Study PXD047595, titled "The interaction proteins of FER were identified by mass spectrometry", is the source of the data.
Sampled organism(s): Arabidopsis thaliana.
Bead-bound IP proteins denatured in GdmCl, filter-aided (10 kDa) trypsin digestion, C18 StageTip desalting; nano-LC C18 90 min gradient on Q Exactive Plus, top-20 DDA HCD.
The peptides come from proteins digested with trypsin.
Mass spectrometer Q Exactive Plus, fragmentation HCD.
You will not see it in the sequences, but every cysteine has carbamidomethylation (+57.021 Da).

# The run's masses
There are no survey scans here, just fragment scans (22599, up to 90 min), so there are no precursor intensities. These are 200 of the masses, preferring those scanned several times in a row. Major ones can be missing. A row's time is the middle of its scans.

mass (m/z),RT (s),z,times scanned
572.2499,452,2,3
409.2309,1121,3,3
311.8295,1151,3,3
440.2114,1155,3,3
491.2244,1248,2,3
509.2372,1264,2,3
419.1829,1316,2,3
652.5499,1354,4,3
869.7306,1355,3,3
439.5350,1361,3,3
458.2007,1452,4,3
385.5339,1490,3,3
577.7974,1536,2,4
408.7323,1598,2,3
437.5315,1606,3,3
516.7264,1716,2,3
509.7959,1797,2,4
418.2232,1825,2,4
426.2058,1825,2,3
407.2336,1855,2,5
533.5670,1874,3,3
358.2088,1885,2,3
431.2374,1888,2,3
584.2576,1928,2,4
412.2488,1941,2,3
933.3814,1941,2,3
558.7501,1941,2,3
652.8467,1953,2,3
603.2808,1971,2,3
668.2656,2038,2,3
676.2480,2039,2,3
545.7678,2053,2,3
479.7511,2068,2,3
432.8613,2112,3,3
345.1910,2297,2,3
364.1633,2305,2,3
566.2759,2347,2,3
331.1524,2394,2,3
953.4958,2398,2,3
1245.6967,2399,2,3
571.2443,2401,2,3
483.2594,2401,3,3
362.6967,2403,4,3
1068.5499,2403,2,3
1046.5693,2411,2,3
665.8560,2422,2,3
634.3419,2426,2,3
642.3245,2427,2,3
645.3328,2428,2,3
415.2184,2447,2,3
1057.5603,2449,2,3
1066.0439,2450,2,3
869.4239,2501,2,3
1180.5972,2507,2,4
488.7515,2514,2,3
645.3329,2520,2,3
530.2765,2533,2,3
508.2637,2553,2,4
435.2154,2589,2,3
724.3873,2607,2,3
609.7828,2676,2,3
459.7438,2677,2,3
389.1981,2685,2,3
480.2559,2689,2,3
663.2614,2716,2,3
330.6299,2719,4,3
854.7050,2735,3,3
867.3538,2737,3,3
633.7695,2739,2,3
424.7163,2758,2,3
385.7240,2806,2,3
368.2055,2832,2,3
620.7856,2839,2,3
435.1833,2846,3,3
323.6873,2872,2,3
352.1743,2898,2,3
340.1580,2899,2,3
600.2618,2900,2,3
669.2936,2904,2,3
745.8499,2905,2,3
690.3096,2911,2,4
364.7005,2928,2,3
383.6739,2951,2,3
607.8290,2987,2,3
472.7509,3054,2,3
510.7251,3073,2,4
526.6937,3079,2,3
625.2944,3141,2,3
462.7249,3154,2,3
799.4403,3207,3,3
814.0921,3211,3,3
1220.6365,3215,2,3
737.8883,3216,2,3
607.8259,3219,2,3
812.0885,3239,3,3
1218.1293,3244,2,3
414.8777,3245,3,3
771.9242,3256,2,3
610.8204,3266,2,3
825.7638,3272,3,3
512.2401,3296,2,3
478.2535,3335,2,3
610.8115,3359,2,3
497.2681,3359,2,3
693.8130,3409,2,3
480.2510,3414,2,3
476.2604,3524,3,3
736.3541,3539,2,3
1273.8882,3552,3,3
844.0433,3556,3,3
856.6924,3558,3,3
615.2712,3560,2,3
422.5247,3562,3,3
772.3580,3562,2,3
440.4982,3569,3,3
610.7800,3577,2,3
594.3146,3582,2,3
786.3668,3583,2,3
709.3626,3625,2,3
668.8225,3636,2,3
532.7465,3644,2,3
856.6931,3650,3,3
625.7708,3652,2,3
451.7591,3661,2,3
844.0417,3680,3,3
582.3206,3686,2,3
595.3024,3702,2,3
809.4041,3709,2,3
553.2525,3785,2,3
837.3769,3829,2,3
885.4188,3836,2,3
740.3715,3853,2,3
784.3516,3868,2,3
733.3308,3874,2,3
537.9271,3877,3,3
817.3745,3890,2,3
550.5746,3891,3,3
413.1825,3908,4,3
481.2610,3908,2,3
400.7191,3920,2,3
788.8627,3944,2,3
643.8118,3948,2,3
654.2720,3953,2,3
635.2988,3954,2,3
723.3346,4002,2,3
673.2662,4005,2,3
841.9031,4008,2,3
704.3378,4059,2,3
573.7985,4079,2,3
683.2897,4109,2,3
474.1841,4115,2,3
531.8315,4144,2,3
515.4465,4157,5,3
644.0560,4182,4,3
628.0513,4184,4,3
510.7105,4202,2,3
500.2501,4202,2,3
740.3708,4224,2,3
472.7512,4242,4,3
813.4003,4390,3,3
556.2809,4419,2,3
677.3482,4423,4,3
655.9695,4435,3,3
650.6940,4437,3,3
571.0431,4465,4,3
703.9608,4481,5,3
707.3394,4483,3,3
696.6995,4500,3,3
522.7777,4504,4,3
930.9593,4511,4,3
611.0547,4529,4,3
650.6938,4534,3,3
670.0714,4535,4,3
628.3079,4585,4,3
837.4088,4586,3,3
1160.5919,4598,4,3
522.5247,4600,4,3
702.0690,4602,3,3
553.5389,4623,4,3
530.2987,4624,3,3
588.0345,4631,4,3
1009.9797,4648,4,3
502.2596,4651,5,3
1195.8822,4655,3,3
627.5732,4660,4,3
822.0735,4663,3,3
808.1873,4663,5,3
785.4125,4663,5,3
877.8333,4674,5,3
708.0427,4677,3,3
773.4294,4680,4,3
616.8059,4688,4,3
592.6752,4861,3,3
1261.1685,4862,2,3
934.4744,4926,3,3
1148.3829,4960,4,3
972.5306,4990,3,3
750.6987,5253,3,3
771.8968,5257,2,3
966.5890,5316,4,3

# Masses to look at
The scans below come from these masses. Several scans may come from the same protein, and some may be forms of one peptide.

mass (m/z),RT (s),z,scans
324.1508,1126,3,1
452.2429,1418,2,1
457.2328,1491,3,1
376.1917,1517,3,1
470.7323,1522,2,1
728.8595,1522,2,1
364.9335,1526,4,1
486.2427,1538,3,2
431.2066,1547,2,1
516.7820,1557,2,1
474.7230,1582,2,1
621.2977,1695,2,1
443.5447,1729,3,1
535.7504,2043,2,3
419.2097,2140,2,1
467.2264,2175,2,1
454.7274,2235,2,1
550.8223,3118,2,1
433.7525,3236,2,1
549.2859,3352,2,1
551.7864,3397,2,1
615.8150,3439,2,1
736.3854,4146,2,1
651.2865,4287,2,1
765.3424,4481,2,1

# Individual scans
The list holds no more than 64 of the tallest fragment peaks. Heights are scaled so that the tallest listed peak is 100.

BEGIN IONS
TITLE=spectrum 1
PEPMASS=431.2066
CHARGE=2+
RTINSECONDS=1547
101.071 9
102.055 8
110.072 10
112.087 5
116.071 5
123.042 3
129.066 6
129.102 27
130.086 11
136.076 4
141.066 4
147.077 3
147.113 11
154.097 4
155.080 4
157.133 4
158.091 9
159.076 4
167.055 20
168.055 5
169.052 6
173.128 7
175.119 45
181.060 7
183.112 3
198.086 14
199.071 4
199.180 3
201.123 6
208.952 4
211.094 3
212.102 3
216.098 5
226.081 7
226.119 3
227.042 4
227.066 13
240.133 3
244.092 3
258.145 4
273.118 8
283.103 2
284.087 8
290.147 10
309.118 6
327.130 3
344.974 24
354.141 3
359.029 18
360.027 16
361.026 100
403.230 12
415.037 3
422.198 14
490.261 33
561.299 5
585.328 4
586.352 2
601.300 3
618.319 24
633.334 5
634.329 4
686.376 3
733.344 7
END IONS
What each peak is:
175.12  y(1)+
290.15  y(2)+
403.23  y(3)+
490.26  y(4)+
561.30  y(5)+
618.32  y(6)+
733.34  y(7)+
244.09  b(2)+
158.09  y(1)-NH3+
601.30  y(6)-NH3+
226.08  b(2)-H2O+
227.07  b(2)-NH3+
283.10  b(3)-H2O+
284.09  b(3)-NH3+
354.14  b(4)-H2O+
101.07  a(1)+
216.10  a(2)+
273.12  a(3)+
422.20  p-H2O++
112.09  immonium R-NH3
Possible sequences: {"QDGASIDR": "very high, 99%"}
Source protein: Beta-glucosidase 23 (BGLU23, Q9SR37)

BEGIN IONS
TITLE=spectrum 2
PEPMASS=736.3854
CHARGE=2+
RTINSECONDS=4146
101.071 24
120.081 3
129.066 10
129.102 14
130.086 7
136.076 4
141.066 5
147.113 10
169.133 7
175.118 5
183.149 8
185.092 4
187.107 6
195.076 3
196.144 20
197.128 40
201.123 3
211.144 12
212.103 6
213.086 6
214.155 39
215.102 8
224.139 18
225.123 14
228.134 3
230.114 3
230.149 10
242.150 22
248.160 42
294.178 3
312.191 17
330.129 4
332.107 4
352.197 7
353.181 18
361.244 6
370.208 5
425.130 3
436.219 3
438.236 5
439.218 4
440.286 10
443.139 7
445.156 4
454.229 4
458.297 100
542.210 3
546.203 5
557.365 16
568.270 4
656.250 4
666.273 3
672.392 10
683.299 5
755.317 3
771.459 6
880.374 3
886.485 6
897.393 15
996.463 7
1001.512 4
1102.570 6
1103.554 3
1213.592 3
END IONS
What each peak is:
147.11  y(1)+
248.16  y(2)+
361.24  y(3)+
458.30  y(4)+
557.37  y(5)+
672.39  y(6)+
771.46  y(7)+
886.49  y(8)+
1001.51  y(9)+
1102.57  y(10)+
242.15  b(2)+
370.21  b(3)+
129.10  y(1)-H2O+
130.09  y(1)-NH3+
230.15  y(2)-H2O+
440.29  y(4)-H2O+
1213.59  y(11)-NH3+
224.14  b(2)-H2O+
225.12  b(2)-NH3+
352.20  b(3)-H2O+
353.18  b(3)-NH3+
454.23  b(4)-NH3+
568.27  b(5)-H2O+
683.30  b(6)-H2O+
897.39  b(8)-H2O+
996.46  b(9)-H2O+
101.07  a(1)+
214.16  a(2)+
169.13  VP-CO internal
183.15  PL-CO internal
187.11  DV-CO internal
197.13  VP internal
211.14  PL internal
212.10  QT-H2O internal
215.10  DV internal
230.11  QT internal
294.18  PLT-H2O internal
312.19  PLT internal
330.13  DDV internal
332.11  TDD internal
445.16  DDVD internal
Possible sequences: {"QLQTDDVDVPLTK": "very high, 99%"}
Source protein: ATP synthase gamma chain 1, chloroplastic (ATPC1, Q01908)

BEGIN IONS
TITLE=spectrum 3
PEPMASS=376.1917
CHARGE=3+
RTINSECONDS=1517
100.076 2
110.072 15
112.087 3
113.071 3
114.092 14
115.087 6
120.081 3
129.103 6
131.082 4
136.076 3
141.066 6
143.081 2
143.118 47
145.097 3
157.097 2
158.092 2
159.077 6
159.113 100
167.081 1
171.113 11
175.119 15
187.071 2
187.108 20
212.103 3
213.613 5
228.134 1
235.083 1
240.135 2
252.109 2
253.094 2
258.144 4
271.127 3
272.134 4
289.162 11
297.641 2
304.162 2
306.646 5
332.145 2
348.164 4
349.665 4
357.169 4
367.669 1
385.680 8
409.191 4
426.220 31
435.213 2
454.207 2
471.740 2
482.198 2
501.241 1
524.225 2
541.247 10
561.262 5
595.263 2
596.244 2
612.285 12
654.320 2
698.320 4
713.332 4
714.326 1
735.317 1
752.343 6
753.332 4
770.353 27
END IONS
What each peak is:
175.12  y(1)+
289.16  y(2)+
426.22  y(3)+
213.61  y(3)++
541.25  y(4)+
271.13  y(4)++
612.29  y(5)+
306.65  y(5)++
713.33  y(6)+
357.17  y(6)++
770.35  y(7)+
385.68  y(7)++
435.21  y(8)++
187.11  b(2)+
258.14  b(3)+
158.09  y(1)-NH3+
272.13  y(2)-NH3+
409.19  y(3)-NH3+
524.23  y(4)-NH3+
595.26  y(5)-NH3+
297.64  y(5)-H2O++
348.16  y(6)-H2O++
752.34  y(7)-H2O+
753.33  y(7)-NH3+
240.14  b(3)-H2O+
159.11  a(2)+
129.10  VG-CO internal
131.08  GT-CO internal
141.07  GT-H2O internal
143.12  VA-CO internal
157.10  VG internal
159.08  GT internal
171.11  VA internal
187.07  AD internal
228.13  AVG internal
252.11  HN internal
253.09  DH internal
110.07  immonium H
112.09  immonium R-NH3
Possible sequences: {"SVAVGTADHNR": "very high, 99%"}
Source protein: Beta-glucosidase 23 (BGLU23, Q9SR37)

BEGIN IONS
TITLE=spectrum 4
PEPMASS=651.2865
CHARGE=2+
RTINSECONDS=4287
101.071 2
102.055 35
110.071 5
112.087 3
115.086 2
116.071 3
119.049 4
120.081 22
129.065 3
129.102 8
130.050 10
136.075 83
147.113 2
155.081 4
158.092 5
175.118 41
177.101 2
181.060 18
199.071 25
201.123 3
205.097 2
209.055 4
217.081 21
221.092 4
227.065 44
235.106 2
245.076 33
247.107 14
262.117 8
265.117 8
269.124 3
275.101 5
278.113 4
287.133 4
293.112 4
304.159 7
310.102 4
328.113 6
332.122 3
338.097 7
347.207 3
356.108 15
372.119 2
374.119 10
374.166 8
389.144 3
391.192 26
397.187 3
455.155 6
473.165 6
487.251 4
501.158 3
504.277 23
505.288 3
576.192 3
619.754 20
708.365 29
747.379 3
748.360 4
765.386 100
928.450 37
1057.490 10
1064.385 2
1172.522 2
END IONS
What each peak is:
175.12  y(1)+
304.16  y(2)+
391.19  y(3)+
504.28  y(4)+
708.37  y(6)+
765.39  y(7)+
928.45  y(8)+
1057.49  y(9)+
1172.52  y(10)+
245.08  b(2)+
374.12  b(3)+
158.09  y(1)-NH3+
287.13  y(2)-NH3+
374.17  y(3)-NH3+
487.25  y(4)-NH3+
747.38  y(7)-H2O+
748.36  y(7)-NH3+
227.07  b(2)-H2O+
356.11  b(3)-H2O+
576.19  b(5)-H2O+
102.06  a(1)+
217.08  a(2)+
177.10  GF-CO internal
201.12  LS internal
205.10  GF internal
221.09  YG internal
262.12  GGF internal
265.12  EY-CO internal
275.10  EY-H2O internal
278.11  YGG internal
293.11  EY internal
112.09  immonium R-NH3
120.08  immonium F
136.08  immonium Y
Possible sequences: {"EDEYGGFLSER": "very high, 99%"}
Source protein: Beta-glucosidase 23 (BGLU23, Q9SR37) (or a close relative)

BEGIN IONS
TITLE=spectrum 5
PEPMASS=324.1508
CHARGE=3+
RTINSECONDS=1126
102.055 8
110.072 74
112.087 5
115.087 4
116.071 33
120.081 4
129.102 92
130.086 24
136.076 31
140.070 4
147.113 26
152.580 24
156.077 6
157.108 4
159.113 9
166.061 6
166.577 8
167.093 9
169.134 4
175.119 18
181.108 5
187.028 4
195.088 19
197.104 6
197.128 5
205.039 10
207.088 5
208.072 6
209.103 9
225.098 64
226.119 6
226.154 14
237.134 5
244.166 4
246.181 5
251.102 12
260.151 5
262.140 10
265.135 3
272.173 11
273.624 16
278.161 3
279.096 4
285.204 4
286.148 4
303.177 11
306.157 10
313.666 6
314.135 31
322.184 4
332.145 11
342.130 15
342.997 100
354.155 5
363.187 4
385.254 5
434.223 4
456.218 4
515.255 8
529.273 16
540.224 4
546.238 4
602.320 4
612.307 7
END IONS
What each peak is:
147.11  y(1)+
262.14  y(2)+
540.22  y(4)+
195.09  b(2)+
332.15  b(3)+
166.58  b(3)++
546.24  b(5)+
273.62  b(5)++
129.10  y(1)-H2O+
130.09  y(1)-NH3+
314.14  b(3)-H2O+
167.09  a(2)+
110.07  immonium H
136.08  immonium Y
Possible sequences: {"HGHVDYDK": "very high, 98%"}
Source protein: Dihydrolipoyl dehydrogenase 1, mitochondrial (LPD1, Q9M5K3) (or a close relative)

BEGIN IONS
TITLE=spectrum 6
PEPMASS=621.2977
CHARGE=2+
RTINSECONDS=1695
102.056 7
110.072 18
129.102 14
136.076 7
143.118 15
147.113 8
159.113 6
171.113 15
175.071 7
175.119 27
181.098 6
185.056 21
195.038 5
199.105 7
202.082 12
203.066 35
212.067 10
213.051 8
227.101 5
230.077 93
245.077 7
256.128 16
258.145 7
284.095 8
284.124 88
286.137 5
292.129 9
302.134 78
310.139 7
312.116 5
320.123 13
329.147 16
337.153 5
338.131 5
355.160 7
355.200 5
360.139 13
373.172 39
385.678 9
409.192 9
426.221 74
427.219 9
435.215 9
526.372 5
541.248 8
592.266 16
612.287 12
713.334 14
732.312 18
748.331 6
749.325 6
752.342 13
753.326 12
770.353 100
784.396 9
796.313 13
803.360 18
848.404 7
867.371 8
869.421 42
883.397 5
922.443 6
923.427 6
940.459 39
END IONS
Compared with scan 3, this peptide measures about 115.03 Da heavier. The peaks in common include scan 3's y(1)+, y(3)+, y(4)+, y(5)+, y(6)+, y(7)+, y(7)++ and y(8)++. Shifted by that mass: scan 3's b(2)+ to 302.13 (b(3)+ here), b(3)+ to 373.17 (b(4)+ here).
What each peak is:
175.12  y(1)+
426.22  y(3)+
541.25  y(4)+
612.29  y(5)+
713.33  y(6)+
770.35  y(7)+
385.68  y(7)++
869.42  y(8)+
435.22  y(8)++
940.46  y(9)+
203.07  b(2)+
302.13  b(3)+
373.17  b(4)+
409.19  y(3)-NH3+
752.34  y(7)-H2O+
753.33  y(7)-NH3+
922.44  y(9)-H2O+
923.43  y(9)-NH3+
185.06  b(2)-H2O+
284.12  b(3)-H2O+
355.16  b(4)-H2O+
175.07  a(2)+
143.12  VA-CO internal
171.11  VA internal
258.15  SVA internal
110.07  immonium H
Possible sequences: {"DSVAVGTADHNR": "very high, 99%"}
Source protein: Beta-glucosidase 23 (BGLU23, Q9SR37)

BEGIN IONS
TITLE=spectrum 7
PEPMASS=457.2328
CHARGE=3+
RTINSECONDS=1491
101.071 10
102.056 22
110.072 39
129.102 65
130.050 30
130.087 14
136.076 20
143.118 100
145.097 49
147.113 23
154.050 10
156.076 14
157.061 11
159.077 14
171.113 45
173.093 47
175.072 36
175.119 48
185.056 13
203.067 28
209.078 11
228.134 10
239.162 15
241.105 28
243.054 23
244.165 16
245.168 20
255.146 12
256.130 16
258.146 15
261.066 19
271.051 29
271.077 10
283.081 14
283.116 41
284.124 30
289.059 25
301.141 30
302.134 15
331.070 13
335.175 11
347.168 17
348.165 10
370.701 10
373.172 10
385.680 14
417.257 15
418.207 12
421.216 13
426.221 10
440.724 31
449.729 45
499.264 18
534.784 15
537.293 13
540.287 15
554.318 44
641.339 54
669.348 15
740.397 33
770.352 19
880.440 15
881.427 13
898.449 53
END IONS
Against scan 6, the neutral mass is about 128.10 Da heavier. Shared peaks include scan 6's b(2)+, b(3)+ and b(4)+. Moved by the same mass, divided by the ion's charge: that scan's y(3)+ to 554.32 (y(4)+ here), y(4)+ to 669.35 (y(5)+ here), y(7)+ to 898.45 (y(8)+ here), y(7)++ to 449.73 (y(8)++ here), y(8)++ to 499.26 (y(9)++ here).
What each peak is:
147.11  y(1)+
417.26  y(3)+
554.32  y(4)+
669.35  y(5)+
335.18  y(5)++
421.22  y(7)++
898.45  y(8)+
449.73  y(8)++
499.26  y(9)++
534.78  y(10)++
203.07  b(2)+
302.13  b(3)+
373.17  b(4)+
129.10  y(1)-H2O+
130.09  y(1)-NH3+
537.29  y(4)-NH3+
880.44  y(8)-H2O+
881.43  y(8)-NH3+
440.72  y(8)-H2O++
185.06  b(2)-H2O+
284.12  b(3)-H2O+
175.07  a(2)+
228.13  AVG internal
258.15  SVA internal
110.07  immonium H
Possible sequences: {"DSVAVGTADHNRK": "very high, 99%"}
Source protein: Beta-glucosidase 23 (BGLU23, Q9SR37)

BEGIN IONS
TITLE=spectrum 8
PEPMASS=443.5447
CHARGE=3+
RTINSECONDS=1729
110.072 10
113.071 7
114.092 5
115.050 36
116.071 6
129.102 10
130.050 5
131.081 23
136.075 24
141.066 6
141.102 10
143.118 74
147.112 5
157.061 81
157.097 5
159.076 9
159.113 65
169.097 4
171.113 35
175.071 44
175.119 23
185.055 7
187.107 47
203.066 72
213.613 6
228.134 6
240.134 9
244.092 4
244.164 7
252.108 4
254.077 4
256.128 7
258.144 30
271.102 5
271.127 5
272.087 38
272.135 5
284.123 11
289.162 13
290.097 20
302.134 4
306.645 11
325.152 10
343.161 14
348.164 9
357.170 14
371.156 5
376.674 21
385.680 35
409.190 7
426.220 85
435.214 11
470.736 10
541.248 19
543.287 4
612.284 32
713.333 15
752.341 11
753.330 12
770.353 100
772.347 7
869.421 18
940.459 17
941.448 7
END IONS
Relative to scan 6, the neutral mass is about 87.03 Da heavier. Shared peaks include scan 6's y(4)+, y(5)+, y(6)+, y(7)+, y(7)++, y(8)+, y(8)++ and y(9)+. Moved by the same mass: scan 6's b(2)+ to 290.10 (b(3)+ here).
What each peak is:
175.12  y(1)+
289.16  y(2)+
426.22  y(3)+
213.61  y(3)++
541.25  y(4)+
271.13  y(4)++
612.28  y(5)+
306.65  y(5)++
713.33  y(6)+
357.17  y(6)++
770.35  y(7)+
385.68  y(7)++
869.42  y(8)+
435.21  y(8)++
940.46  y(9)+
470.74  y(9)++
203.07  b(2)+
290.10  b(3)+
272.14  y(2)-NH3+
409.19  y(3)-NH3+
348.16  y(6)-H2O++
752.34  y(7)-H2O+
753.33  y(7)-NH3+
376.67  y(7)-H2O++
185.06  b(2)-H2O+
272.09  b(3)-H2O+
371.16  b(4)-H2O+
175.07  a(2)+
129.10  VG-CO internal
131.08  GT-CO internal
141.07  GT-H2O internal
143.12  VA-CO internal
157.10  VG internal
159.08  GT internal
159.11  SV-CO internal
169.10  SV-H2O internal
171.11  VA internal
187.11  SV internal
228.13  AVG internal
240.13  SVA-H2O internal
252.11  HN internal
258.14  SVA internal
284.12  DSV-H2O internal
302.13  DSV internal
110.07  immonium H
Possible sequences: {"SDSVAVGTADHNR": "very high, 99%"}
Source protein: Beta-glucosidase 23 (BGLU23, Q9SR37)

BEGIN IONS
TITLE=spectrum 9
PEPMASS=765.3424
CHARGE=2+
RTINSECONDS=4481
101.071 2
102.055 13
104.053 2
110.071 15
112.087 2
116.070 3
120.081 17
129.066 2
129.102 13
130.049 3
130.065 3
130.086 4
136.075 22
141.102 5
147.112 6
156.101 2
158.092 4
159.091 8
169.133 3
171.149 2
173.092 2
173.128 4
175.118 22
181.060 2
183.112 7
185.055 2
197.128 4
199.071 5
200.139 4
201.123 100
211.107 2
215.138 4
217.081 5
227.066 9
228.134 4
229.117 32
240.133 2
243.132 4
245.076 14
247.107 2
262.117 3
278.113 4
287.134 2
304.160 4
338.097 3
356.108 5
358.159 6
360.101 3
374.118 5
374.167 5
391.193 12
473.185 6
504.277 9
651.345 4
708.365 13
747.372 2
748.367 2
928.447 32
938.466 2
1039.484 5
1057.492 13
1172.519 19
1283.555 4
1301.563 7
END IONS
Compared with scan 4, this peptide measures about 228.11 Da heavier. The peaks in common include that scan's y(1)+, y(2)+, y(3)+, y(4)+, y(6)+, y(8)+, y(9)+ and y(10)+. Shifted by that mass: scan 4's b(2)+ to 473.19 (b(4)+ here).
What each peak is:
175.12  y(1)+
304.16  y(2)+
391.19  y(3)+
504.28  y(4)+
651.35  y(5)+
708.37  y(6)+
928.45  y(8)+
1057.49  y(9)+
1172.52  y(10)+
1301.56  y(11)+
229.12  b(2)+
358.16  b(3)+
473.19  b(4)+
158.09  y(1)-NH3+
287.13  y(2)-NH3+
374.17  y(3)-NH3+
747.37  y(7)-H2O+
748.37  y(7)-NH3+
1039.48  y(9)-H2O+
1283.56  y(11)-H2O+
211.11  b(2)-H2O+
201.12  a(2)+
199.07  SE-H2O internal
215.14  LE-CO internal
217.08  SE internal
227.07  ED-H2O internal
243.13  LE internal
245.08  ED internal
262.12  GGF internal
278.11  YGG internal
356.11  EDE-H2O internal
374.12  EDE internal
102.06  immonium E
112.09  immonium R-NH3
120.08  immonium F
136.08  immonium Y
Possible sequences: {"DLEDEYGGFLSER": "very high, 99%"}
Source protein: Beta-glucosidase 23 (BGLU23, Q9SR37) (or a close relative)

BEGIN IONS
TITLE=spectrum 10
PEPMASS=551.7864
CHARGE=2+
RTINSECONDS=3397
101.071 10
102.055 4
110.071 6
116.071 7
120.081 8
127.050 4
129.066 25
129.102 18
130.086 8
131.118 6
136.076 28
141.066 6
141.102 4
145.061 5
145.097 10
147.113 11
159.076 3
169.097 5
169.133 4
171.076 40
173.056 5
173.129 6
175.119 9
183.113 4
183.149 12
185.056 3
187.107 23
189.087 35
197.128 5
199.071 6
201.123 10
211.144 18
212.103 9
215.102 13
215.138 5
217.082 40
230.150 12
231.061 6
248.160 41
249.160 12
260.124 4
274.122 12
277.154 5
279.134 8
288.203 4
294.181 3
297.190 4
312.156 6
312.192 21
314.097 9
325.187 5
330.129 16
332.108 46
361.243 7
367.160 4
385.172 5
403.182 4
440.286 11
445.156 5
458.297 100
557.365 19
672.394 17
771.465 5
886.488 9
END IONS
Compared with scan 2, the neutral mass is about 369.20 Da lighter. The peaks in common include that scan's y(1)+, y(2)+, y(3)+, y(4)+, y(5)+, y(6)+, y(7)+ and y(8)+.
What each peak is:
147.11  y(1)+
248.16  y(2)+
361.24  y(3)+
458.30  y(4)+
557.37  y(5)+
672.39  y(6)+
771.47  y(7)+
886.49  y(8)+
217.08  b(2)+
332.11  b(3)+
129.10  y(1)-H2O+
130.09  y(1)-NH3+
230.15  y(2)-H2O+
440.29  y(4)-H2O+
199.07  b(2)-H2O+
314.10  b(3)-H2O+
189.09  a(2)+
169.13  VP-CO internal
183.15  PL-CO internal
187.11  DV-CO internal
197.13  VP internal
211.14  PL internal
215.10  DV internal
215.14  LT internal
231.06  DD internal
294.18  PLT-H2O internal
312.16  DVP internal
312.19  PLT internal
330.13  DDV internal
445.16  DDVD internal
Possible sequences: {"TDDVDVPLTK": "very high, 99%"}
Source protein: ATP synthase gamma chain 1, chloroplastic (ATPC1, Q01908)

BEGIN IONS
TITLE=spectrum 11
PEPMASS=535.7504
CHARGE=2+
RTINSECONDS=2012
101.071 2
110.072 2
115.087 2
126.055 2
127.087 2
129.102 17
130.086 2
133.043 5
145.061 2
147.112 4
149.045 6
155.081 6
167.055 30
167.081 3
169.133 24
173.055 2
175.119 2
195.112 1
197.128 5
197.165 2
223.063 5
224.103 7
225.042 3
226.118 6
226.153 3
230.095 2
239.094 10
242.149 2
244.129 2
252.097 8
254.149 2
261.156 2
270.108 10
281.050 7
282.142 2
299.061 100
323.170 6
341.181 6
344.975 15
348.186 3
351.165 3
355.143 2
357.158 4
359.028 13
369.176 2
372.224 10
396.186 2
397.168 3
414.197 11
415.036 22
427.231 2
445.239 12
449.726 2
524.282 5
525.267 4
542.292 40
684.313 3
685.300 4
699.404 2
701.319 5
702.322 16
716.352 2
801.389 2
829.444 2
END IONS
What each peak is:
147.11  y(1)+
261.16  y(2)+
348.19  y(3)+
445.24  y(4)+
542.29  y(5)+
702.32  y(6)+
801.39  y(7)+
449.73  y(8)++
173.06  b(2)+
270.11  b(3)+
369.18  b(4)+
129.10  y(1)-H2O+
130.09  y(1)-NH3+
244.13  y(2)-NH3+
427.23  y(4)-H2O+
524.28  y(5)-H2O+
525.27  y(5)-NH3+
684.31  y(6)-H2O+
685.30  y(6)-NH3+
252.10  b(3)-H2O+
351.17  b(4)-H2O+
145.06  a(2)+
341.18  a(4)+
254.15  GPV internal
282.14  PPS internal
355.14  CPP internal
357.16  PVC internal
396.19  PPSN internal
133.04  immonium C(cam)
Possible sequences: {"DGPVCPPSNK": "very high, 99%"}
Source protein: Beta-glucosidase 23 (BGLU23, Q9SR37)

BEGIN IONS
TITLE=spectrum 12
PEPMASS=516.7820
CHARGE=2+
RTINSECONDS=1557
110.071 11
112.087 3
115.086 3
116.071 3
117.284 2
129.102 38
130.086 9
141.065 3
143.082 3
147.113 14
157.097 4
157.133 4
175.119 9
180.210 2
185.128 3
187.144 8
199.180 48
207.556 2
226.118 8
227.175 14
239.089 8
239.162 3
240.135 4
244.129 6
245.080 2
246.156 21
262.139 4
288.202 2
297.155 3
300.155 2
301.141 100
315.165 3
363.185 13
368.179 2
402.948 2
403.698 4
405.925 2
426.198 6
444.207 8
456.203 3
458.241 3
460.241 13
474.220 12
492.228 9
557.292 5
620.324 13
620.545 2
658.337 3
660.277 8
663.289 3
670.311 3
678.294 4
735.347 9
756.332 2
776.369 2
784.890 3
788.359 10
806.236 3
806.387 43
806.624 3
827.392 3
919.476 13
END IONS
What each peak is:
147.11  y(1)+
262.14  y(2)+
363.19  y(3)+
492.23  y(4)+
620.32  y(5)+
735.35  y(6)+
368.18  y(6)++
806.39  y(7)+
403.70  y(7)++
919.48  y(8)+
460.24  y(8)++
227.18  b(2)+
129.10  y(1)-H2O+
130.09  y(1)-NH3+
244.13  y(2)-H2O+
474.22  y(4)-H2O+
199.18  a(2)+
157.13  LA-CO internal
185.13  LA internal
300.16  LAD internal
315.17  ADK internal
444.21  ADKE internal
Possible sequences: {"ILADKETDK": "very high, 99%"}
Source protein: Dihydrolipoyl dehydrogenase 1, mitochondrial (LPD1, Q9M5K3) (or a close relative)

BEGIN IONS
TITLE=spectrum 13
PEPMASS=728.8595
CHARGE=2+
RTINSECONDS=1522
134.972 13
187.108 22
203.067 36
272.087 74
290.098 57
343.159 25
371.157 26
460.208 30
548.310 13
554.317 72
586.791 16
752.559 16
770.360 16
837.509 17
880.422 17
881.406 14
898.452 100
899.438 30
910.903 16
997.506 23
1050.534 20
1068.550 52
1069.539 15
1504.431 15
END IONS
Compared with scan 7, the neutral mass is about 87.03 Da heavier. Shared peaks include scan 7's y(4)+ and y(8)+. Shifted by that mass: scan 7's b(2)+ to 290.10 (b(3)+ here), b(4)+ to 460.21 (b(5)+ here).
What each peak is:
554.32  y(4)+
898.45  y(8)+
997.51  y(9)+
1068.55  y(10)+
203.07  b(2)+
290.10  b(3)+
460.21  b(5)+
880.42  y(8)-H2O+
881.41  y(8)-NH3+
1050.53  y(10)-H2O+
272.09  b(3)-H2O+
371.16  b(4)-H2O+
770.36  b(9)-H2O+
187.11  SV internal
Possible sequences: {"SDSVAVGTADHNRK": "high, 90%"}
Source protein: Beta-glucosidase 23 (BGLU23, Q9SR37)

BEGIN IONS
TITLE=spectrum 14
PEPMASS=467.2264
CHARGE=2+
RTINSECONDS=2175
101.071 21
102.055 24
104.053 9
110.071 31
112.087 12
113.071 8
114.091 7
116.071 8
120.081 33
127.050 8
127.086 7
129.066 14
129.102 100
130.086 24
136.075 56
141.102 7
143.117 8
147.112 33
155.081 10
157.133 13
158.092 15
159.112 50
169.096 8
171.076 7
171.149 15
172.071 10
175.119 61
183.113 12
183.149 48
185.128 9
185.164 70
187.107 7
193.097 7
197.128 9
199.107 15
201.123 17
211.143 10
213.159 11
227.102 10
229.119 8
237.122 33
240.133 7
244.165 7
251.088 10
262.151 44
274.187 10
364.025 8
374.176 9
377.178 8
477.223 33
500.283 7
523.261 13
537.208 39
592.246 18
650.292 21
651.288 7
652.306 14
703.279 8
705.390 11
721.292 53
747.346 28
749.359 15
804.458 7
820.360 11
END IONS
What each peak is:
175.12  y(1)+
262.15  y(2)+
377.18  y(3)+
537.21  y(4)+
650.29  y(5)+
747.35  y(6)+
374.18  y(6)++
187.11  b(2)+
158.09  y(1)-NH3+
169.10  b(2)-H2O+
159.11  a(2)+
112.09  immonium R-NH3
Possible sequences: {"SVPICDSR": "high, 95%"}
Source protein: Probable methyltransferase PMT9 (At5g14430, Q8VZV7)

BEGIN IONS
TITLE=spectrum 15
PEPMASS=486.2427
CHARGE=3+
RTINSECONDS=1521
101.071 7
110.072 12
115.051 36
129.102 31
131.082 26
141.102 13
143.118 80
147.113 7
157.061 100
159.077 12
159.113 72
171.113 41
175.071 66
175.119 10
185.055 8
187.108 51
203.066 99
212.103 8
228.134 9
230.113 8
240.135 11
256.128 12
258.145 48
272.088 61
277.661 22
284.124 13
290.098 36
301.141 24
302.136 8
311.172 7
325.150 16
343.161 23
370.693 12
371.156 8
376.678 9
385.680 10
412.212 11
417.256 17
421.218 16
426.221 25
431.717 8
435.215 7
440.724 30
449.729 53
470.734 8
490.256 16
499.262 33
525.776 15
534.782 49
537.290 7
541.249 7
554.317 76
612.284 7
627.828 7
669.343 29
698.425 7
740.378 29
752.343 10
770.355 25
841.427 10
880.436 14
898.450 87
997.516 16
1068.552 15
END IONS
Same neutral mass as scan 13, at another charge and at about the same time. Recurring here: scan 13's b(2)+, b(3)+, y(4)+, y(8)+, y(9)+ and y(10)+.
What each peak is:
147.11  y(1)+
417.26  y(3)+
554.32  y(4)+
277.66  y(4)++
669.34  y(5)+
740.38  y(6)+
370.69  y(6)++
841.43  y(7)+
421.22  y(7)++
898.45  y(8)+
449.73  y(8)++
997.52  y(9)+
499.26  y(9)++
1068.55  y(10)+
534.78  y(10)++
627.83  y(12)++
203.07  b(2)+
290.10  b(3)+
129.10  y(1)-H2O+
537.29  y(4)-NH3+
412.21  y(7)-H2O++
880.44  y(8)-H2O+
440.72  y(8)-H2O++
490.26  y(9)-H2O++
525.78  y(10)-H2O++
185.06  b(2)-H2O+
272.09  b(3)-H2O+
371.16  b(4)-H2O+
175.07  a(2)+
131.08  GT-CO internal
143.12  VA-CO internal
159.08  GT internal
159.11  SV-CO internal
171.11  VA internal
187.11  SV internal
212.10  GTA-H2O internal
228.13  AVG internal
230.11  GTA internal
240.14  SVA-H2O internal
258.15  SVA internal
284.12  DSV-H2O internal
302.14  DSV internal
110.07  immonium H
Possible sequences: {"SDSVAVGTADHNRK": "very high, 99%"}
Source protein: Beta-glucosidase 23 (BGLU23, Q9SR37)

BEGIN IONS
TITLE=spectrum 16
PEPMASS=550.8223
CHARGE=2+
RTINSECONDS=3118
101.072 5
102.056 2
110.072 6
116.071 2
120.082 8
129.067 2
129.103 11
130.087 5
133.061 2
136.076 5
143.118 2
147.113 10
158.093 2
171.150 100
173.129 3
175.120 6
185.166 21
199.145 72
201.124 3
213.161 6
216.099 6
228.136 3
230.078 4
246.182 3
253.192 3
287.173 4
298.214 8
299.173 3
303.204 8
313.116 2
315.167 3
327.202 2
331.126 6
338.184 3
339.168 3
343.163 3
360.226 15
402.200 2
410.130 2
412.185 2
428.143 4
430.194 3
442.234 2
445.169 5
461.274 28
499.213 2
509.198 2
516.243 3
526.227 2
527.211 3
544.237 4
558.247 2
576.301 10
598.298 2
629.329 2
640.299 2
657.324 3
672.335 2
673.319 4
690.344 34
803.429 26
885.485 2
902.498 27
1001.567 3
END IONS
What each peak is:
147.11  y(1)+
246.18  y(2)+
303.20  y(3)+
360.23  y(4)+
461.27  y(5)+
576.30  y(6)+
690.34  y(7)+
803.43  y(8)+
902.50  y(9)+
1001.57  y(10)+
199.15  b(2)+
298.21  b(3)+
129.10  y(1)-H2O+
130.09  y(1)-NH3+
672.34  y(7)-H2O+
673.32  y(7)-NH3+
171.15  a(2)+
185.17  VI-CO internal
213.16  VI internal
216.10  TGG internal
228.14  IN internal
230.08  ND internal
313.12  NDT-H2O internal
315.17  TGGV internal
327.20  VIN internal
331.13  NDT internal
343.16  IND internal
442.23  VIND internal
Possible sequences: {"VVVINDTGGVK": "high, 90%"}
Source protein: Glyceraldehyde-3-phosphate dehydrogenase GAPA2, chloroplastic (GAPA2, Q9LPW0)

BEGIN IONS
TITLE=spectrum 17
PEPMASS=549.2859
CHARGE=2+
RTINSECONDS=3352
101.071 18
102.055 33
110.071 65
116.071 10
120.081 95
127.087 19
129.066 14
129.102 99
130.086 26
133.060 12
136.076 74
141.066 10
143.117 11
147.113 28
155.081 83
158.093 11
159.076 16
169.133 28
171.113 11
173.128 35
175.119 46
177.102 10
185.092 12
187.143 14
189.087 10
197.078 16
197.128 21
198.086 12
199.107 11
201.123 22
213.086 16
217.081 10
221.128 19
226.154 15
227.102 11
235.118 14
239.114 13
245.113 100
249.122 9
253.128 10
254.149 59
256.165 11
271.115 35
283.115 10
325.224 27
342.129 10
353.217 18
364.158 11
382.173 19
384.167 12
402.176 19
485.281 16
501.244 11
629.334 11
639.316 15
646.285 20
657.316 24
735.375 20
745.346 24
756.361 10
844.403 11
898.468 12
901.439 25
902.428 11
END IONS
What each peak is:
245.11  y(2)+
382.17  y(3)+
646.29  y(5)+
745.35  y(6)+
901.44  y(8)+
197.13  b(2)+
254.15  b(3)+
353.22  b(4)+
227.10  y(2)-H2O+
364.16  y(3)-H2O+
169.13  a(2)+
226.15  a(3)+
325.22  a(4)+
256.17  GVV internal
384.17  YTH-H2O internal
402.18  YTH internal
501.24  VYTH internal
102.06  immonium E
110.07  immonium H
136.08  immonium Y
Possible sequences: {"VPGVVYTHPE": "very high, 99%"}
Source protein: Dihydrolipoyl dehydrogenase 1, mitochondrial (LPD1, Q9M5K3)

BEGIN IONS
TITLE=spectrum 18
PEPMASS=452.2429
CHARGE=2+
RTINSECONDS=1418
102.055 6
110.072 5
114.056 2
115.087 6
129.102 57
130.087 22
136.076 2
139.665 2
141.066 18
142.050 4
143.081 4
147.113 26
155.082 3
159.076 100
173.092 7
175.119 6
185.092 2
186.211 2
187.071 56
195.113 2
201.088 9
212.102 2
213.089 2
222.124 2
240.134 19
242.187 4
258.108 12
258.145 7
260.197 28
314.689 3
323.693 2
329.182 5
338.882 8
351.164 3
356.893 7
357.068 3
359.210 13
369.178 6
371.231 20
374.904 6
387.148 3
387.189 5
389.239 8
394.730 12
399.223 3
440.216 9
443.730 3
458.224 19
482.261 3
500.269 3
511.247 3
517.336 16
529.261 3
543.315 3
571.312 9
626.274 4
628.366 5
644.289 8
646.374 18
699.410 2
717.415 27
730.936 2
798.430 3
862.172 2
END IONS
What each peak is:
147.11  y(1)+
260.20  y(2)+
389.24  y(3)+
517.34  y(4)+
646.37  y(5)+
323.69  y(5)++
717.42  y(6)+
359.21  y(6)++
394.73  y(7)++
187.07  b(2)+
258.11  b(3)+
387.15  b(4)+
644.29  b(6)+
129.10  y(1)-H2O+
130.09  y(1)-NH3+
242.19  y(2)-H2O+
371.23  y(3)-H2O+
628.37  y(5)-H2O+
314.69  y(5)-H2O++
699.41  y(6)-H2O+
626.27  b(6)-H2O+
159.08  a(2)+
443.73  p-NH3++
115.09  AA-CO internal
143.08  AA internal
173.09  AE-CO internal
201.09  AE internal
240.13  EK-H2O internal
258.15  EK internal
329.18  AEK internal
369.18  EKE-H2O internal
387.19  EKE internal
458.22  AEKE internal
500.27  EKEL internal
102.06  immonium E
Possible sequences: {"DAAEKELK": "very high, 99%"}
Source protein: Glyceraldehyde-3-phosphate dehydrogenase GAPA2, chloroplastic (GAPA2, Q9LPW0)

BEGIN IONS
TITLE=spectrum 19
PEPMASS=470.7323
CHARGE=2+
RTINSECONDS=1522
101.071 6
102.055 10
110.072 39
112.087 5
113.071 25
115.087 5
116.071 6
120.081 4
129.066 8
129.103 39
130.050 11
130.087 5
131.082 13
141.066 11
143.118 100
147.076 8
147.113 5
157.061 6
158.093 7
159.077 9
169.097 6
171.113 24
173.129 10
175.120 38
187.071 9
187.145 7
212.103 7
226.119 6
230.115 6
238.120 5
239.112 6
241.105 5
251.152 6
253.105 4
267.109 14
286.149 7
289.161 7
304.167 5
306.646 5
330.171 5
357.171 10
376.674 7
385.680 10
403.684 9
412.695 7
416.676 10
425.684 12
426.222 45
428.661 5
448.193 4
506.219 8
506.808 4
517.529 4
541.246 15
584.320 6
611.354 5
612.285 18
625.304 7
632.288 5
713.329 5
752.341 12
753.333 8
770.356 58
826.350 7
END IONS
Against scan 3, this peptide measures about 186.10 Da lighter. Recurring here: scan 3's y(3)+, y(4)+, y(5)+, y(5)++, y(6)+, y(6)++, y(7)+ and y(7)++.
What each peak is:
175.12  y(1)+
289.16  y(2)+
426.22  y(3)+
541.25  y(4)+
612.29  y(5)+
306.65  y(5)++
713.33  y(6)+
357.17  y(6)++
770.36  y(7)+
385.68  y(7)++
171.11  b(2)+
158.09  y(1)-NH3+
752.34  y(7)-H2O+
753.33  y(7)-NH3+
376.67  y(7)-H2O++
143.12  a(2)+
131.08  GT-CO internal
141.07  GT-H2O internal
159.08  GT internal
187.07  AD internal
212.10  GTA-H2O internal
230.12  GTA internal
110.07  immonium H
112.09  immonium R-NH3
Possible sequences: {"AVGTADHNR": "very high, 99%"}
Source protein: Beta-glucosidase 23 (BGLU23, Q9SR37)

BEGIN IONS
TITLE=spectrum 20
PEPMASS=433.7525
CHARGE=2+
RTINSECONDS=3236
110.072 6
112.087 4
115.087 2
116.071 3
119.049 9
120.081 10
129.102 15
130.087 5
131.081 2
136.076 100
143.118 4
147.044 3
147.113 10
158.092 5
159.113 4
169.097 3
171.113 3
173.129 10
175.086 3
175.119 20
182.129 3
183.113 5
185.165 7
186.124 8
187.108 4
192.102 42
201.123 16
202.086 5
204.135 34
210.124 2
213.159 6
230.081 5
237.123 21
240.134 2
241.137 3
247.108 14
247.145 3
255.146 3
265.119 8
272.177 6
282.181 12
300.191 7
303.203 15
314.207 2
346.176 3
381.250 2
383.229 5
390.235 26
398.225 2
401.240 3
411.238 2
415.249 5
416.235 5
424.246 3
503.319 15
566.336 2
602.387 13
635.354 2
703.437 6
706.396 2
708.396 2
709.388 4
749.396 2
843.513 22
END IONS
What each peak is:
147.11  y(1)+
204.14  y(2)+
303.20  y(3)+
390.24  y(4)+
503.32  y(5)+
602.39  y(6)+
703.44  y(7)+
265.12  b(2)+
129.10  y(1)-H2O+
130.09  y(1)-NH3+
186.12  y(2)-H2O+
187.11  y(2)-NH3+
247.11  b(2)-H2O+
346.18  b(3)-H2O+
237.12  a(2)+
173.13  TV-CO internal
183.11  TV-H2O internal
185.17  VI-CO internal
201.12  TV internal
213.16  VI internal
282.18  VIS-H2O internal
300.19  VIS internal
314.21  TVI internal
401.24  TVIS internal
136.08  immonium Y
Possible sequences: {"YTVISVGK": "very high, 99%"}
Source protein: ATP synthase gamma chain 1, chloroplastic (ATPC1, Q01908)

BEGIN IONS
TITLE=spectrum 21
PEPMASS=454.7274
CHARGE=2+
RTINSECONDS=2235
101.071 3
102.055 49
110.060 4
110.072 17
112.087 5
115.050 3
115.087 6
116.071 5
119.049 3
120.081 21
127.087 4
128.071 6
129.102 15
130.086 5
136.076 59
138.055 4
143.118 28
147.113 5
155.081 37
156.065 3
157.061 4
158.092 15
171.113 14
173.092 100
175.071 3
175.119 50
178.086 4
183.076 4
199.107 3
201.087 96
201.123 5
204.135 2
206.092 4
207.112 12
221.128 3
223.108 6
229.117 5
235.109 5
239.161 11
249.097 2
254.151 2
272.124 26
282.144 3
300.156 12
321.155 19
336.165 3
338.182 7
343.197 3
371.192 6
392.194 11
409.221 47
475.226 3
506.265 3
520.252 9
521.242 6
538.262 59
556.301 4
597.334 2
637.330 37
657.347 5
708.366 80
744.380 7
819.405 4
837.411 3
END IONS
What each peak is:
175.12  y(1)+
338.18  y(2)+
409.22  y(3)+
538.26  y(4)+
637.33  y(5)+
708.37  y(6)+
837.41  y(7)+
201.09  b(2)+
272.12  b(3)+
371.19  b(4)+
158.09  y(1)-NH3+
321.16  y(2)-NH3+
392.19  y(3)-NH3+
520.25  y(4)-H2O+
819.41  y(7)-H2O+
183.08  b(2)-H2O+
173.09  a(2)+
343.20  a(4)+
143.12  AV-CO internal
171.11  AV internal
201.12  VE-CO internal
207.11  AY-CO internal
229.12  VE internal
235.11  AY internal
282.14  EAV-H2O internal
300.16  EAV internal
102.06  immonium E
112.09  immonium R-NH3
136.08  immonium Y
Possible sequences: {"AEAVEAYR": "very high, 99%"}
Source protein: Beta-glucosidase 23 (BGLU23, Q9SR37)

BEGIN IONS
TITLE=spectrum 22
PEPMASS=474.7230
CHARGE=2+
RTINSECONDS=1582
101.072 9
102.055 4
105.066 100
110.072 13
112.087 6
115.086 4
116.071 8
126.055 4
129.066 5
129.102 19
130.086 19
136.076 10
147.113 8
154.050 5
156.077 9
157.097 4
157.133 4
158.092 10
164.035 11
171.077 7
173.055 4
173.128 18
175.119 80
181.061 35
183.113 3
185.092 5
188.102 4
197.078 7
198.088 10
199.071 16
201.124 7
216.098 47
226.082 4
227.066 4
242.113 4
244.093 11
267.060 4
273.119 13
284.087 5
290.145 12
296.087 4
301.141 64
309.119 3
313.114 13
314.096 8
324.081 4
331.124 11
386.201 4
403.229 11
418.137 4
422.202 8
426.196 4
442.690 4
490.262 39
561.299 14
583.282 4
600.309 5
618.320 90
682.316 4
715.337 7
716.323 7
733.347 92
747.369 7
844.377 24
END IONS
Relative to scan 1, the neutral mass is about 87.03 Da heavier. The peaks in common include that scan's y(1)+, y(2)+, y(3)+, y(4)+, y(5)+, y(6)+ and y(7)+. Shifted by that mass: scan 1's b(2)+ to 331.12 (b(3)+ here).
What each peak is:
175.12  y(1)+
290.15  y(2)+
403.23  y(3)+
490.26  y(4)+
561.30  y(5)+
618.32  y(6)+
733.35  y(7)+
216.10  b(2)+
331.12  b(3)+
158.09  y(1)-NH3+
273.12  y(2)-NH3+
386.20  y(3)-NH3+
600.31  y(6)-H2O+
715.34  y(7)-H2O+
716.32  y(7)-NH3+
844.38  y(8)-NH3+
422.20  y(8)-H2O++
198.09  b(2)-H2O+
199.07  b(2)-NH3+
313.11  b(3)-H2O+
314.10  b(3)-NH3+
188.10  a(2)+
129.07  GA internal
173.06  DG internal
173.13  SI-CO internal
183.11  SI-H2O internal
201.12  SI internal
244.09  QD internal
101.07  immonium Q
112.09  immonium R-NH3
Possible sequences: {"SQDGASIDR": "very high, 99%"}
Source protein: Beta-glucosidase 23 (BGLU23, Q9SR37)

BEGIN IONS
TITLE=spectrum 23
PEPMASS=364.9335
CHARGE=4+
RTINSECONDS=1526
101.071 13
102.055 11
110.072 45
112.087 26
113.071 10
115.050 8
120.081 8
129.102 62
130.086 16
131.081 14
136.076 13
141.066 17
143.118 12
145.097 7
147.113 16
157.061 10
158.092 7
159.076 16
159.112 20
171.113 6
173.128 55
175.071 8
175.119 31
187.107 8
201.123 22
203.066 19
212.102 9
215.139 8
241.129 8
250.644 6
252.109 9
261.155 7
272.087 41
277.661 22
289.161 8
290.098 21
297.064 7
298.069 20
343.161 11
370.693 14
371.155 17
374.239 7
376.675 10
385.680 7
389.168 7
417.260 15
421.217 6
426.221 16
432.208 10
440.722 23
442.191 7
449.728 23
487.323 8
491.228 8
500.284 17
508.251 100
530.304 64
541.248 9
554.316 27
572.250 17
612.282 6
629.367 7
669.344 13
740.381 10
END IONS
The same neutral mass as scan 13, at another charge and at about the same time. The peaks in common include that scan's b(2)+, b(3)+ and y(4)+.
What each peak is:
147.11  y(1)+
417.26  y(3)+
554.32  y(4)+
277.66  y(4)++
669.34  y(5)+
740.38  y(6)+
370.69  y(6)++
421.22  y(7)++
449.73  y(8)++
203.07  b(2)+
290.10  b(3)+
389.17  b(4)+
129.10  y(1)-H2O+
130.09  y(1)-NH3+
440.72  y(8)-H2O++
272.09  b(3)-H2O+
371.16  b(4)-H2O+
442.19  b(5)-H2O+
175.07  a(2)+
110.07  immonium H
112.09  immonium R-NH3
Possible sequences: {"SDSVAVGTADHNRK": "very high, 99%"}
Source protein: Beta-glucosidase 23 (BGLU23, Q9SR37)

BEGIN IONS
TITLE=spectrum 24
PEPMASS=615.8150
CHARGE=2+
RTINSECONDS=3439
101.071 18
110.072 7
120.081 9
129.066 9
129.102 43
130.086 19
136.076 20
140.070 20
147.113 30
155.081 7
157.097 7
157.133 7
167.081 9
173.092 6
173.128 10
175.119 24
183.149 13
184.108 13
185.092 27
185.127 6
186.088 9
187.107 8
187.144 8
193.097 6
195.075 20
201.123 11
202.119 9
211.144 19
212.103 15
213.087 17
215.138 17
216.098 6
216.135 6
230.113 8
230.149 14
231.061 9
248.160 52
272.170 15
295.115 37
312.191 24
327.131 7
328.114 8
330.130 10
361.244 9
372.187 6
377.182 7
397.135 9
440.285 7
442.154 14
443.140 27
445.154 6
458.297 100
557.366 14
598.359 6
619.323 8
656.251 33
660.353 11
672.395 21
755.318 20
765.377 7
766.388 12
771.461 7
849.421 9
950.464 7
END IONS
Compared with scan 10, the neutral mass is about 128.06 Da heavier. The peaks in common include scan 10's y(1)+, y(2)+, y(3)+, y(4)+, y(5)+, y(6)+ and y(7)+.
What each peak is:
147.11  y(1)+
248.16  y(2)+
361.24  y(3)+
458.30  y(4)+
557.37  y(5)+
672.40  y(6)+
771.46  y(7)+
230.11  b(2)+
129.10  y(1)-H2O+
130.09  y(1)-NH3+
230.15  y(2)-H2O+
440.29  y(4)-H2O+
212.10  b(2)-H2O+
213.09  b(2)-NH3+
327.13  b(3)-H2O+
328.11  b(3)-NH3+
442.15  b(4)-H2O+
443.14  b(4)-NH3+
656.25  b(6)-H2O+
755.32  b(7)-H2O+
101.07  a(1)+
202.12  a(2)+
183.15  PL-CO internal
187.14  LT-CO internal
211.14  PL internal
215.14  LT internal
231.06  DD internal
312.19  PLT internal
330.13  DDV internal
445.15  DDVD internal
Possible sequences: {"QTDDVDVPLTK": "very high, 99%"}
Source protein: ATP synthase gamma chain 1, chloroplastic (ATPC1, Q01908)

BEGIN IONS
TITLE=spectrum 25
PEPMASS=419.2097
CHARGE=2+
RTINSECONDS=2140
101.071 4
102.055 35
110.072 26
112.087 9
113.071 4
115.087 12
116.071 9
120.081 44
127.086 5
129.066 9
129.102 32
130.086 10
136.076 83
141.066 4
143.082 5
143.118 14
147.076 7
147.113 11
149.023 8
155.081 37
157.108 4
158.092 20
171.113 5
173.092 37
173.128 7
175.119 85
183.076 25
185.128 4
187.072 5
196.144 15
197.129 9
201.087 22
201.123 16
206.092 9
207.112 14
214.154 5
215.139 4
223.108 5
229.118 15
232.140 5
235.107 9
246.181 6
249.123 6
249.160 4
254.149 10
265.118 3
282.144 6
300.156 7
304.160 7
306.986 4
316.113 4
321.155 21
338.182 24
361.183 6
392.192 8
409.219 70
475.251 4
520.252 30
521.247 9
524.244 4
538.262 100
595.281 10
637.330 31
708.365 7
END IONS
Relative to scan 21, this peptide measures about 71.04 Da lighter. The peaks in common include that scan's y(1)+, y(2)+, y(3)+, y(4)+, y(5)+ and y(6)+. Shifted by that mass: scan 21's b(3)+ to 201.09 (b(2)+ here), b(4)+ to 300.16 (b(3)+ here).
What each peak is:
175.12  y(1)+
338.18  y(2)+
409.22  y(3)+
538.26  y(4)+
637.33  y(5)+
708.37  y(6)+
201.09  b(2)+
300.16  b(3)+
157.11  y(1)-H2O+
158.09  y(1)-NH3+
321.16  y(2)-NH3+
392.19  y(3)-NH3+
520.25  y(4)-H2O+
183.08  b(2)-H2O+
282.14  b(3)-H2O+
102.06  a(1)+
173.09  a(2)+
143.12  AV-CO internal
171.11  AV internal
201.12  VE-CO internal
207.11  AY-CO internal
229.12  VE internal
235.11  AY internal
112.09  immonium R-NH3
136.08  immonium Y
Possible sequences: {"EAVEAYR": "very high, 99%"}
Source protein: Beta-glucosidase 23 (BGLU23, Q9SR37)

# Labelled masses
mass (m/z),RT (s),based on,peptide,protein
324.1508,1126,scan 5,HGHVDYDK,LPD1 (or a close relative)
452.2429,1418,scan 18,DAAEKELK,GAPA2
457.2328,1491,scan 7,DSVAVGTADHNRK,BGLU23
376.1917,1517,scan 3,SVAVGTADHNR,BGLU23
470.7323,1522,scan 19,AVGTADHNR,BGLU23
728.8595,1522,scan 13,SDSVAVGTADHNRK,BGLU23
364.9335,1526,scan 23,SDSVAVGTADHNRK,BGLU23
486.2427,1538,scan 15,SDSVAVGTADHNRK,BGLU23
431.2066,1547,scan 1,QDGASIDR,BGLU23
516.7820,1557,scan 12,ILADKETDK,LPD1 (or a close relative)
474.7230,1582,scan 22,SQDGASIDR,BGLU23
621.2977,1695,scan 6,DSVAVGTADHNR,BGLU23
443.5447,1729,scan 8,SDSVAVGTADHNR,BGLU23
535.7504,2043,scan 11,DGPVCPPSNK,BGLU23
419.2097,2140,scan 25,EAVEAYR,BGLU23
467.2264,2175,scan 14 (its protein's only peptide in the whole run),SVPICDSR,At5g14430 (rests on one peptide)
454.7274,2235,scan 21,AEAVEAYR,BGLU23
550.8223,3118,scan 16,VVVINDTGGVK,GAPA2
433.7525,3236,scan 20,YTVISVGK,ATPC1
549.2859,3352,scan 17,VPGVVYTHPE,LPD1
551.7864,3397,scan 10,TDDVDVPLTK,ATPC1
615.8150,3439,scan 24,QTDDVDVPLTK,ATPC1
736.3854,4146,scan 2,QLQTDDVDVPLTK,ATPC1
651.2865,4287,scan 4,EDEYGGFLSER,BGLU23 (or a close relative)
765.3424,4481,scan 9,DLEDEYGGFLSER,BGLU23 (or a close relative)

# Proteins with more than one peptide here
- Scans 1, 3, 4, 6, 7, 8, 9, 11, 13, 15, 19, 21, 22, 23 and 25: 13 peptides of Beta-glucosidase 23 (BGLU23, Q9SR37). These scans cover residues 25-34, 163-175, 251-258, 285-293 and 428-441 of its 524 residues. 2 of the peptides could also come from a close relative.
- Scans 2, 10, 20 and 24: 4 peptides of ATP synthase gamma chain 1, chloroplastic (ATPC1, Q01908). These scans cover residues 108-120 and 164-171 of its 373 residues.
- Scans 5, 12 and 17: 3 peptides of Dihydrolipoyl dehydrogenase 1, mitochondrial (LPD1, Q9M5K3). These scans cover residues 380-397 and 440-448 of its 507 residues. 2 of the peptides could also come from a close relative.
- Scans 16 and 18: 2 peptides of Glyceraldehyde-3-phosphate dehydrogenase GAPA2, chloroplastic (GAPA2, Q9LPW0). These scans cover residues 93-103 and 327-334 of its 399 residues.